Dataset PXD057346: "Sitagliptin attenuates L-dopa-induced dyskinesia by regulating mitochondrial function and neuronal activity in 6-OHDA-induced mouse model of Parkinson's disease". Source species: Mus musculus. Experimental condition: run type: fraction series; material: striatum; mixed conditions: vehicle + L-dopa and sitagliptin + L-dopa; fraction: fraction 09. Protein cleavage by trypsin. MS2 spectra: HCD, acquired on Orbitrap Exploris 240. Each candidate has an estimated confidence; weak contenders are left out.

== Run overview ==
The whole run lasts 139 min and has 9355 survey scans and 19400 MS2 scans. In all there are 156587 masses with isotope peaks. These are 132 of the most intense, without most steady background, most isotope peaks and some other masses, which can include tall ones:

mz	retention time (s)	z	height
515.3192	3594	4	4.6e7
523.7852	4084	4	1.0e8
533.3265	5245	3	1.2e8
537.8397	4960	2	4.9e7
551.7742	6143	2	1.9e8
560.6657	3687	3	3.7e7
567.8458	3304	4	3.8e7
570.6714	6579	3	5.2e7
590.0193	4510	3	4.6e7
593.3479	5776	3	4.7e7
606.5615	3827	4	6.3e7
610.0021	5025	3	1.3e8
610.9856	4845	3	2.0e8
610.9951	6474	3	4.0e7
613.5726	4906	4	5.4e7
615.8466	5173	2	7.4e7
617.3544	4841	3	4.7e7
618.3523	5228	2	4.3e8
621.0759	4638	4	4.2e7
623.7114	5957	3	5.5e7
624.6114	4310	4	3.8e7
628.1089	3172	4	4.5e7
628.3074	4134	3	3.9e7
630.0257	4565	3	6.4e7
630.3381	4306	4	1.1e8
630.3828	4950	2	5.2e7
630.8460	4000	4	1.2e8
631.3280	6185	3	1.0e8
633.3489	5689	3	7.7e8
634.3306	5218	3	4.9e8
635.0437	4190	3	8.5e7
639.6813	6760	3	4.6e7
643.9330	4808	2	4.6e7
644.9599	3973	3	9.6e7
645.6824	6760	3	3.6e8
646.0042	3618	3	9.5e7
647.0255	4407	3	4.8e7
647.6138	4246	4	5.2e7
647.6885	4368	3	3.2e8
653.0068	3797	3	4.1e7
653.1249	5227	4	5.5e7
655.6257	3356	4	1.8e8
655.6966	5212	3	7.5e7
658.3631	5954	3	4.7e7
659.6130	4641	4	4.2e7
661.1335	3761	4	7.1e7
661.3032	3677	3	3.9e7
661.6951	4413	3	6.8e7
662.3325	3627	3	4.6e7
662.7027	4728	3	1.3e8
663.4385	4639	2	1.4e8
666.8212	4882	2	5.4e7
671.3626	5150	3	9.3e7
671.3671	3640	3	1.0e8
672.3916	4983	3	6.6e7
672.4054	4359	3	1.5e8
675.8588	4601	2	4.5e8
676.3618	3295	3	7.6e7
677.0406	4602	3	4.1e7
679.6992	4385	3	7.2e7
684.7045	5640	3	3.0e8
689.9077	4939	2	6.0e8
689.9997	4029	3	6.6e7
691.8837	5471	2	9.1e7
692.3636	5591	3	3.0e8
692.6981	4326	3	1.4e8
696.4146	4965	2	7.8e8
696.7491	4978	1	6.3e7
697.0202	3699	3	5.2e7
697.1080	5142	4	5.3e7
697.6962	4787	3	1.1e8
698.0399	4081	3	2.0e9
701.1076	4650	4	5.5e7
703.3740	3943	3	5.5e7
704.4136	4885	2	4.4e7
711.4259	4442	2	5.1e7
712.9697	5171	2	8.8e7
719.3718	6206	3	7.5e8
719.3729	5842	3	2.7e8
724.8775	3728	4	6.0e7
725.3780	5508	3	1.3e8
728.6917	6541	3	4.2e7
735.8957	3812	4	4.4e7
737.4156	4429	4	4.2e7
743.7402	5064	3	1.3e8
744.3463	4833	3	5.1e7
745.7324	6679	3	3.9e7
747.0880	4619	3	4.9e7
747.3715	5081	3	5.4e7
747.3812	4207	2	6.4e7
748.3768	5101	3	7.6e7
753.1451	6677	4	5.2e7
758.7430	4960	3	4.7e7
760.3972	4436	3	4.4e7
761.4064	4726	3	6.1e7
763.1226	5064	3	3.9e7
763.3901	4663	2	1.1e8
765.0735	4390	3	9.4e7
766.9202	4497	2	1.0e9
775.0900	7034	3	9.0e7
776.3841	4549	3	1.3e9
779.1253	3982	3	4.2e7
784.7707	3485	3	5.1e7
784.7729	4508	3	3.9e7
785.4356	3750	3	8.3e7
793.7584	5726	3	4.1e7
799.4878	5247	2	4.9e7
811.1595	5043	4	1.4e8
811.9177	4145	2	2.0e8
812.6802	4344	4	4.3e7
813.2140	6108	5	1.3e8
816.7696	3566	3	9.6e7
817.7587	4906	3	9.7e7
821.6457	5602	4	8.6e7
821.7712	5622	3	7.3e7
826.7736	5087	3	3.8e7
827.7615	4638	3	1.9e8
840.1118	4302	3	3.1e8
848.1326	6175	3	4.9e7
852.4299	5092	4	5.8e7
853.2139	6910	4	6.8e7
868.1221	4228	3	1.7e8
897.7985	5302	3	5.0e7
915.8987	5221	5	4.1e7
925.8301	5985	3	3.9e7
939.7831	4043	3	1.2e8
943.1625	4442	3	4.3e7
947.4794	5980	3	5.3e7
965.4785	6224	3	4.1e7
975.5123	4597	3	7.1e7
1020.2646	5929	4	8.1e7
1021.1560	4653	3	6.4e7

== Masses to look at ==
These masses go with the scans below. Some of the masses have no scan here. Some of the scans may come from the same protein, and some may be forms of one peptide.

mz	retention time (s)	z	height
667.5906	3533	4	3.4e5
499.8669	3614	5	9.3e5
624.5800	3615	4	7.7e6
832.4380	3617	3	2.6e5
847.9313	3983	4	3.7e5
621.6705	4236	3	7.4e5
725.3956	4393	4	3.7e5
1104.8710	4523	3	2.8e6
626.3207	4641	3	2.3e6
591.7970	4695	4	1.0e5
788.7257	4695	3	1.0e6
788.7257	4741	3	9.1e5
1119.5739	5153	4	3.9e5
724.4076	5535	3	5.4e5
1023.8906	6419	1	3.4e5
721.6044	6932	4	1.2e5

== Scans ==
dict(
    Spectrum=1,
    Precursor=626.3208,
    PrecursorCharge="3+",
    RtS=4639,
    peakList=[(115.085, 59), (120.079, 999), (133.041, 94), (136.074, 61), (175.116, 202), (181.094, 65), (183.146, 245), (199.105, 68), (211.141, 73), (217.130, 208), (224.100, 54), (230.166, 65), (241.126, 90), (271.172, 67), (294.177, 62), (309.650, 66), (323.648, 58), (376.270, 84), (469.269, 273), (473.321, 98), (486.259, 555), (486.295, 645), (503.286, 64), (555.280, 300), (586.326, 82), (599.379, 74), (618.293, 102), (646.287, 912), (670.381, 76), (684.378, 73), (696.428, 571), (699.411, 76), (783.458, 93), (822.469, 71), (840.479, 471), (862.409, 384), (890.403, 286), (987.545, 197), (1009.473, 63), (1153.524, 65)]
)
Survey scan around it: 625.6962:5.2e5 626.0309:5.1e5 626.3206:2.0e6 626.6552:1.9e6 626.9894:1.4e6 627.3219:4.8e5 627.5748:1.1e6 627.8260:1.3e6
Candidate sequences:
1. TRLDC[Carbamidomethyl]PFFGSPIPTLR: very high, 99%
Source protein: Neurofascin (Nfasc, Q810U3)
Identified fragments:
immonium F	120.079
b5	646.287
y4	486.295
y6	696.428
b4	486.259
y8	840.479
a7	862.409
b7	890.403
y4-NH3	469.269
internal PI-CO	183.146
y1	175.116
y9	987.545
a5	618.293
immonium C(cam)	133.041
y7	783.458
b2-NH3	241.126
y5	599.379
internal PI	211.141
y8-H2O	822.469
internal PT	199.105
y2-NH3	271.172
internal PT-H2O	181.094
b5^2+	323.648

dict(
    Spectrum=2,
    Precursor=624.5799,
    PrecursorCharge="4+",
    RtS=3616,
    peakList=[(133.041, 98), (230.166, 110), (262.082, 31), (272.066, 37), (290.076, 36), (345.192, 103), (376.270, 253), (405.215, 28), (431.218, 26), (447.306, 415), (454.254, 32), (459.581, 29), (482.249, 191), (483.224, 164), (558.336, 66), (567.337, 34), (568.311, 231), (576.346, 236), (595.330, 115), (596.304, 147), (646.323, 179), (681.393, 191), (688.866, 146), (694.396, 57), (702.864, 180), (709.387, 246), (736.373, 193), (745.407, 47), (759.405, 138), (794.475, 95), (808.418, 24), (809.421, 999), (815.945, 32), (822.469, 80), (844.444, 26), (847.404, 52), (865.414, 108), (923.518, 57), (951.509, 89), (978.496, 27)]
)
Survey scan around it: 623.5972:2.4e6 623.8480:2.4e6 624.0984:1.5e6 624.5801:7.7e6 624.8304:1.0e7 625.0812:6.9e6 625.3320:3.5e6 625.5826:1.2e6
Candidate sequences:
1. [TMT6plex]-DHIVDPRDNILIEC[Carbamidomethyl]EAK[TMT6plex]: very high, 99%
Source protein: Neurofascin (Nfasc, Q810U3)
Identified fragments:
b5	809.421
y2	447.306
y1	376.270
internal PRDNIL	709.387
y3	576.346
y4	736.373
b2	482.249
b10^2+	702.864
b9^2+	646.323
internal PRDN	483.224
internal PRDNI	596.304
b11^2+	759.405
b3	595.330
intact tag	230.166
y5	865.414
b1	345.192
immonium C(cam)	133.041
y3-H2O	558.336
b4	694.396
y5-H2O	847.404
internal EC[Carbamidomethyl]-H2O	272.066
internal EC[Carbamidomethyl]	290.076
a3	567.337
b12^2+	815.945
a2	454.254
internal EC[Carbamidomethyl]-CO	262.082
b5^2+	405.215
y6	978.496
b9^3+	431.218

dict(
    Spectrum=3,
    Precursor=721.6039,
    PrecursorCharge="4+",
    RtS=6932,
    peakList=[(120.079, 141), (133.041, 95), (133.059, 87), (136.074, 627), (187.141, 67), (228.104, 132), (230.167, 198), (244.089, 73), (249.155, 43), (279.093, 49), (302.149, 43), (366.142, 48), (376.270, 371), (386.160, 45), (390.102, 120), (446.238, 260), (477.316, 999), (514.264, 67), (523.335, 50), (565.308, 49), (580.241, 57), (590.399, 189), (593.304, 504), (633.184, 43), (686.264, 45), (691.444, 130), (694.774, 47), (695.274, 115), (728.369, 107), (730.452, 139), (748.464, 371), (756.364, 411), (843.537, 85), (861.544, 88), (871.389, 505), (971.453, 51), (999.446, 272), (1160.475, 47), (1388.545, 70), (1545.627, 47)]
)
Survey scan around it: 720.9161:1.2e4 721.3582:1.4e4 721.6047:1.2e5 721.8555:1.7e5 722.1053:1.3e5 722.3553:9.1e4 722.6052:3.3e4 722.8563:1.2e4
Candidate sequences:
1. [TMT6plex]-TDFYDQC[Carbamidomethyl]NDVGLMAYLGTITK[TMT6plex]: very high, 99%
Source protein: COP9 signalosome complex subunit 6 (Cops6, O88545)
Identified fragments:
y2	477.316
immonium Y	136.074
b5	871.389
b3	593.304
b4	756.364
y1	376.270
y5	748.464
b6	999.446
b2	446.238
intact tag	230.167
y3	590.399
immonium F	120.079
y5-H2O	730.452
y4	691.444
internal C[Carbamidomethyl]ND	390.102
a4	728.369
immonium C(cam)	133.041
y6	861.544
y6-H2O	843.537
internal DQ	244.089
b9	1388.545
a6	971.453
a3	565.308
internal YD	279.093
internal MAY	366.142
internal NDVG	386.160
internal GLM	302.149

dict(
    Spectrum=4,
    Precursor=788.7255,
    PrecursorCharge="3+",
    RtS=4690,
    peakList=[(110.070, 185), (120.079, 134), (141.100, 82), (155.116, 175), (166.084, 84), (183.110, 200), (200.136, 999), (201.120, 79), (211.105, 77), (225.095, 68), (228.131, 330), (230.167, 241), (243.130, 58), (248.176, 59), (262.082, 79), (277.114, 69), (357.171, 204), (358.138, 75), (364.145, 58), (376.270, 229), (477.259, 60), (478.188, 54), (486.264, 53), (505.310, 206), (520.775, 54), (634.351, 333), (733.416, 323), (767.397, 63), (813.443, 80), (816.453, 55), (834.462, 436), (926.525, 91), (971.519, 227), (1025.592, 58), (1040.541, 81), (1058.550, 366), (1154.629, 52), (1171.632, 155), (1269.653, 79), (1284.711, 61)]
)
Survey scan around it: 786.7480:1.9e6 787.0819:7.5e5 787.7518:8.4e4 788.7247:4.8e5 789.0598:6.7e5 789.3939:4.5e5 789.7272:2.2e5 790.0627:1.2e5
Candidate sequences:
1. NIEVM[Oxidation]NSFELLSHTVEEK[TMT6plex]: very high, 99%
Source protein: COP9 signalosome complex subunit 6 (Cops6, O88545)
Identified fragments:
a2	200.136
y5	834.462
y7	1058.550
y3	634.351
b2	228.131
y4	733.416
intact tag	230.167
y1	376.270
y6	971.519
y2	505.310
b3	357.171
internal LS-H2O	183.110
immonium H	110.070
y8	1171.632
immonium F	120.079
y7-H2O	1040.541
internal LS	201.120
internal M[Oxidation]N	262.082
b2-NH3	211.105
internal FE	277.114
internal SH	225.095
y9	1284.711
y6-H2O^2+	477.259
internal SFE	364.145
internal IE	243.130
y5-H2O	816.453
internal NSFE	478.188
y7-H2O^2+	520.775
y6^2+	486.264

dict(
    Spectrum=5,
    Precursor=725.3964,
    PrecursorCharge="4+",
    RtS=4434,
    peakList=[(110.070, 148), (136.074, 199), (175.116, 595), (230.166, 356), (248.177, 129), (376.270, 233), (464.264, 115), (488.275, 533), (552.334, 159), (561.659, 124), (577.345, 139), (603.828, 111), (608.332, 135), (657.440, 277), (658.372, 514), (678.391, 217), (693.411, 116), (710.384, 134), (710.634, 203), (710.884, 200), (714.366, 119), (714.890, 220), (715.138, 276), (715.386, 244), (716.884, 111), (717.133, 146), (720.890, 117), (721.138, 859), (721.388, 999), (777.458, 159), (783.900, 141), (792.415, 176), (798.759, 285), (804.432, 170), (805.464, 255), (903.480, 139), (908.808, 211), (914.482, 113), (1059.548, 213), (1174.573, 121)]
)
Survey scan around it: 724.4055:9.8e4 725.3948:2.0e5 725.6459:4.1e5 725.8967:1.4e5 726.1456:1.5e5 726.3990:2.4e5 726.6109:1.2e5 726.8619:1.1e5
Candidate sequences:
1. [TMT6plex]-AYLTVLGRPDRPRDLELTDLAER: very high, 99%
Source protein: a variant or close relative of Neurofascin (Nfasc, Q810U3)
Identified fragments:
precursor-NH3^4+ isotope	721.388
precursor-NH3^4+	721.138
y1	175.116
y4	488.275
b10^2+	658.372
intact tag	230.166
b4	678.391
y9	1059.548
immonium Y	136.074
y13^2+	792.415
b19^3+	804.432
b5	777.458
b8^2+	552.334
y13-NH3^2+	783.900
b3	577.345
y10	1174.573
y12^2+	714.366
precursor-H2O^4+	720.890
b2	464.264

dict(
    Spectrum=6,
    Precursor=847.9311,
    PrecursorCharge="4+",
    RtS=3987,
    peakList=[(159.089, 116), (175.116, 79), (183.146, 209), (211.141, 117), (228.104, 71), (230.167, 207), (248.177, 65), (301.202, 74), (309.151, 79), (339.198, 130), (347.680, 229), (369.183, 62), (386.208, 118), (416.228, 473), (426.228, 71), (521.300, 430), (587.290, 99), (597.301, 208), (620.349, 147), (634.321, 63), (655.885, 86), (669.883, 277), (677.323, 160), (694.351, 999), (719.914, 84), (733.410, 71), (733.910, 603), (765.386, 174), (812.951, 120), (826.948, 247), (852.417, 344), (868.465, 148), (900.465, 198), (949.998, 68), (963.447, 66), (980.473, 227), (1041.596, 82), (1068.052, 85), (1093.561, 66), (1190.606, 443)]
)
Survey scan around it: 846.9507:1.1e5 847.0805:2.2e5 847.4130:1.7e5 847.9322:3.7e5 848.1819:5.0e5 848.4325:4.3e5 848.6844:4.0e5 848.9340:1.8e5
Candidate sequences:
1. [TMT6plex]-AN[Deamidated]GNPK[TMT6plex]PTVQWM[Oxidation]VNGEPLQSAPPNPNR: high, 95%
Source protein: Neurofascin (Nfasc, Q810U3)
Identified fragments:
y6	694.351
b10^2+	733.910
b2	416.228
y11	1190.606
b6^2+	521.300
y8	852.417
b9^2+	669.883
b11^2+	826.948
y6^2+	347.680
y9	980.473
internal PL-CO	183.146
y5	597.301
intact tag	230.167
b12^2+	900.465
y7	765.386
y6-NH3	677.323
b8^2+	620.349
internal PLQ	339.198
y3	386.208
internal PL	211.141
immonium W	159.089
b4	587.290
b6	1041.596
y1	175.116
internal PPN	309.151
b1	301.202
internal PTVQ	426.228
b13^2+	949.998
y9-NH3	963.447
y10	1093.561
y3-NH3	369.183

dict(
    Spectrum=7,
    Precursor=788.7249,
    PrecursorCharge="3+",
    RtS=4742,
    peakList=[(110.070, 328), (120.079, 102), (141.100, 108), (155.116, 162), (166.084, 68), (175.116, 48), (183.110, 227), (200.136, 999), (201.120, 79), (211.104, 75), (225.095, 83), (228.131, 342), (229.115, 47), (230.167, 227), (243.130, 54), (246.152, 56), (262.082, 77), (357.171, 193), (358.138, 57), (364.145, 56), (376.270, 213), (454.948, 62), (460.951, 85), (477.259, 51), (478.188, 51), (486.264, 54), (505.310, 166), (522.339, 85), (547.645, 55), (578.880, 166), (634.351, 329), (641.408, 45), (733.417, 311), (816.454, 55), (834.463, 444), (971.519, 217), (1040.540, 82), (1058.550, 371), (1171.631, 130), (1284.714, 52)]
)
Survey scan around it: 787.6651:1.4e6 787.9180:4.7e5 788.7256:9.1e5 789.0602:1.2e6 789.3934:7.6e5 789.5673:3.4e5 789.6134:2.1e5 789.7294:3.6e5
The same precursor as scan 4. Recurring here: that scan's y3, y4, y5, y6, y6^2+, y7, y8 and y9.
Candidate sequences:
1. NIEVM[Oxidation]NSFELLSHTVEEK[TMT6plex]: very high, 99%
Source protein: COP9 signalosome complex subunit 6 (Cops6, O88545)
Identified fragments:
a2	200.136
y5	834.463
y7	1058.550
b2	228.131
y3	634.351
immonium H	110.070
y4	733.417
intact tag	230.167
internal LS-H2O	183.110
y6	971.519
y1	376.270
b3	357.171
y2	505.310
y8	1171.631
immonium F	120.079
internal SH	225.095
y7-H2O	1040.540
internal LS	201.120
internal M[Oxidation]N	262.082
b2-NH3	211.104
internal SFE	364.145
y5-H2O	816.454
internal IE	243.130
y6^2+	486.264
y9	1284.714
y6-H2O^2+	477.259
internal NSFE	478.188
internal EV	229.115

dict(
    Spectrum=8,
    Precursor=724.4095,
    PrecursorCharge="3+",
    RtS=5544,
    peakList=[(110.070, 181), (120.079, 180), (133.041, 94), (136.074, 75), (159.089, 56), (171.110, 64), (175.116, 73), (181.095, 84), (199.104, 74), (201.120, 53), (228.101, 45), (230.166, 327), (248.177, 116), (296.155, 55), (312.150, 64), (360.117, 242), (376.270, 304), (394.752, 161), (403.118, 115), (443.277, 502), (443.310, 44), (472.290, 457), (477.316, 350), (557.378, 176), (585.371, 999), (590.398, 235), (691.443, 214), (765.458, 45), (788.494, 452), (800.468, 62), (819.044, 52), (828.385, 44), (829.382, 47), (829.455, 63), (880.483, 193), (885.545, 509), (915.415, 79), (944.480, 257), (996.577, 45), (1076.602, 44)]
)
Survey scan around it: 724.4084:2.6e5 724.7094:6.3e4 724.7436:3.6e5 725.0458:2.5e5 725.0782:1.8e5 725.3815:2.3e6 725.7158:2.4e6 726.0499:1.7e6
Candidate sequences:
1. [TMT6plex]-IEIPM[Oxidation]DLTQPPTITK[TMT6plex]: very high, 98%
Source protein: a variant or close relative of Neurofascin (Nfasc, Q810U3)
Identified fragments:
b3	585.371
y6	885.545
y6^2+	443.277
b2	472.290
y5	788.494
y2	477.316
intact tag	230.166
y1	376.270
b6	944.480
internal PM[Oxidation]D	360.117
y3	590.398
y4	691.443
b6-CH4SO	880.483
a3	557.378
y5^2+	394.752
internal PT-H2O	181.095
internal PT	199.104
internal PT-CO	171.110
b5	829.455
internal PPT	296.155
y7-NH3	996.577
b5-CH4SO	765.458

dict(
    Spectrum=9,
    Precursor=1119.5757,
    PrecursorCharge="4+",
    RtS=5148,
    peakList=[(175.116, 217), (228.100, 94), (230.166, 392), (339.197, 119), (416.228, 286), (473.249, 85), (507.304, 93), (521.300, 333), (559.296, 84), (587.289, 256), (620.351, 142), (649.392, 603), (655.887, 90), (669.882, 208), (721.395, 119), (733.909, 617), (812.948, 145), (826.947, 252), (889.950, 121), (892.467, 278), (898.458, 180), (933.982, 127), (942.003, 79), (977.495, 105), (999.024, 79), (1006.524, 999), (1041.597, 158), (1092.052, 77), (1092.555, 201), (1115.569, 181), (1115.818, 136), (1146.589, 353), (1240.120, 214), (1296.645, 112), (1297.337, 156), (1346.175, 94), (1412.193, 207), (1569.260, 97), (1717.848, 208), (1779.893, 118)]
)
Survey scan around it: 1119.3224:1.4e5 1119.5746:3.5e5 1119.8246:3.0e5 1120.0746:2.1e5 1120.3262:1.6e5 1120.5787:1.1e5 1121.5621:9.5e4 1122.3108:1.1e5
Candidate sequences:
1. [TMT6plex]-AN[Deamidated]GNPK[TMT6plex]PTVQWMVNGEPLQSAPPNPNREVAGDTIIFR isolated at M+1: high, 90%
Source protein: Neurofascin (Nfasc, Q810U3)
Identified fragments:
b10^2+	733.909
y5	649.392
intact tag	230.166
y21^2+	1146.589
b6^2+	521.300
b2	416.228
b12^2+	892.467
b4	587.289
b11^2+	826.947
y1	175.116
b9^2+	669.882
b16^2+ isotope	1092.555
y16^2+	898.458
b6	1041.597
b8^2+	620.351
y17^2+	933.982
y16-NH3^2+	889.950
internal PLQ	339.197
y24^2+	1296.645
y18^2+	977.495
y25^2+	1346.175
b3	473.249
a4	559.296
b13^2+	942.003
b14^2+	999.024
b16^2+	1092.052

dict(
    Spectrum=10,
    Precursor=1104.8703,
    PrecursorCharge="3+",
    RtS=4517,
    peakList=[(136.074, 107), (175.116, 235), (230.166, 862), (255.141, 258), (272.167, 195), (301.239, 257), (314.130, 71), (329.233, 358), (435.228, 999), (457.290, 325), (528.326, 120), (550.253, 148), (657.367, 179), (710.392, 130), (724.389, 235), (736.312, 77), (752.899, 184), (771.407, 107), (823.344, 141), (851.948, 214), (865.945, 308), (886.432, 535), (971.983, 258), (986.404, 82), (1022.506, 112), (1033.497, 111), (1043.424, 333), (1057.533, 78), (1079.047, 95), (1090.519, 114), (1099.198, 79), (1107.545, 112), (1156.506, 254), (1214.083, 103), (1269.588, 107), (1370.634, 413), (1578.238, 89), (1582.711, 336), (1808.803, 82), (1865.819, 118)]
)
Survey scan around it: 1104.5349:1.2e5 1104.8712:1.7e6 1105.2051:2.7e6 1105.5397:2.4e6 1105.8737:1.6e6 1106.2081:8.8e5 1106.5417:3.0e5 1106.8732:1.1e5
Candidate sequences:
1. [TMT6plex]-VQAENDFGK[TMT6plex]GPEPDTIIGYSGEDYPR: very high, 99%
Source protein: a variant or close relative of Neurofascin (Nfasc, Q810U3)
Identified fragments:
y3	435.228
intact tag	230.166
b6	886.432
y12	1370.634
b1	329.233
y14	1582.711
y9	1043.424
b2	457.290
b12^2+	865.945
b14^2+	971.983
y2-NH3	255.141
a1	301.239
y10	1156.506
y1	175.116
b9^2+	724.389
y2	272.167
b10^2+	752.899
b4	657.367
y4	550.253
y7	823.344
b3	528.326
y17	1865.819
b8	1090.519
b15^2+	1022.506
b7	1033.497
b5	771.407
immonium Y	136.074
y11	1269.588
y20^2+	1214.083
b16^2+	1079.047
y16	1808.803
y8	986.404
precursor-NH3^3+	1099.198
y6	736.312
internal PDT	314.130

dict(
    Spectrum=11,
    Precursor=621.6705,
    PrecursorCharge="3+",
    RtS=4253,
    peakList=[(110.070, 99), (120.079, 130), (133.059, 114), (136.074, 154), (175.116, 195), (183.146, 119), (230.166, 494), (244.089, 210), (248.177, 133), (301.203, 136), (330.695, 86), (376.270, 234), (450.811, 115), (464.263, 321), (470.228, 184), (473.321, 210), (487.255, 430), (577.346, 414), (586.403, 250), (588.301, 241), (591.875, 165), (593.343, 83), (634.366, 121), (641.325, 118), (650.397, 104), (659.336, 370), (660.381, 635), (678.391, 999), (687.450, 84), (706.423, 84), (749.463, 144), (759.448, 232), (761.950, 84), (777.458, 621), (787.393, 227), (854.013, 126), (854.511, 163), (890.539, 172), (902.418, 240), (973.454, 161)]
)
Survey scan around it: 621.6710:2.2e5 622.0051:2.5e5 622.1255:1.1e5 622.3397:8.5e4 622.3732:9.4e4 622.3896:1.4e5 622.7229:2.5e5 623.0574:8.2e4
Candidate sequences:
1. [TMT6plex]-AYLTVLADQATPTNR: very high, 99%
Source protein: Neurofascin (Nfasc, Q810U3)
Identified fragments:
b4	678.391
b4-H2O	660.381
b5	777.458
intact tag	230.166
y4	487.255
b3	577.346
y6	659.336
b2	464.263
y5	588.301
y8	902.418
b5-H2O	759.448
y7	787.393
internal DQ	244.089
y1	175.116
y4-NH3	470.228
b6	890.539
y9	973.454
immonium Y	136.074
a5	749.463
b1	301.203
y6-H2O	641.325
a4	650.397

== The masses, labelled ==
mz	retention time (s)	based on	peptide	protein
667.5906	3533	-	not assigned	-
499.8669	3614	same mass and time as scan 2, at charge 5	[TMT6plex]-DHIVDPRDNILIEC[Carbamidomethyl]EAK[TMT6plex]	Nfasc
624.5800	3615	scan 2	[TMT6plex]-DHIVDPRDNILIEC[Carbamidomethyl]EAK[TMT6plex]	Nfasc
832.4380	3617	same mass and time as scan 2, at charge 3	[TMT6plex]-DHIVDPRDNILIEC[Carbamidomethyl]EAK[TMT6plex]	Nfasc
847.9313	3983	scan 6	[TMT6plex]-AN[Deamidated]GNPK[TMT6plex]PTVQWM[Oxidation]VNGEPLQSAPPNPNR	Nfasc
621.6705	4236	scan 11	[TMT6plex]-AYLTVLADQATPTNR	Nfasc
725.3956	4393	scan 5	[TMT6plex]-AYLTVLGRPDRPRDLELTDLAER	a variant or close relative of Nfasc
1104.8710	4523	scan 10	[TMT6plex]-VQAENDFGK[TMT6plex]GPEPDTIIGYSGEDYPR	a variant or close relative of Nfasc
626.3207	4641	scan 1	TRLDC[Carbamidomethyl]PFFGSPIPTLR	Nfasc
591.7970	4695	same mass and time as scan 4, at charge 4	NIEVM[Oxidation]NSFELLSHTVEEK[TMT6plex]	Cops6
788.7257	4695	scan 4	NIEVM[Oxidation]NSFELLSHTVEEK[TMT6plex]	Cops6
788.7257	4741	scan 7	NIEVM[Oxidation]NSFELLSHTVEEK[TMT6plex]	Cops6
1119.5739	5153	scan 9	[TMT6plex]-AN[Deamidated]GNPK[TMT6plex]PTVQWMVNGEPLQSAPPNPNREVAGDTIIFR isolated at M+1	Nfasc
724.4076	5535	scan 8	[TMT6plex]-IEIPM[Oxidation]DLTQPPTITK[TMT6plex]	a variant or close relative of Nfasc
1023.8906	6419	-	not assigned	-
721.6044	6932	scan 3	[TMT6plex]-TDFYDQC[Carbamidomethyl]NDVGLMAYLGTITK[TMT6plex]	Cops6

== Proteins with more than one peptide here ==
- Scans 1, 2, 5, 6, 8, 9, 10 and 11: 8 peptides of Neurofascin (Nfasc, Q810U3) or of its close relatives.
- Scans 3, 4 and 7: 2 peptides of COP9 signalosome complex subunit 6 (Cops6, O88545). These scans cover residues 77-94 and 274-294 of its 324 residues.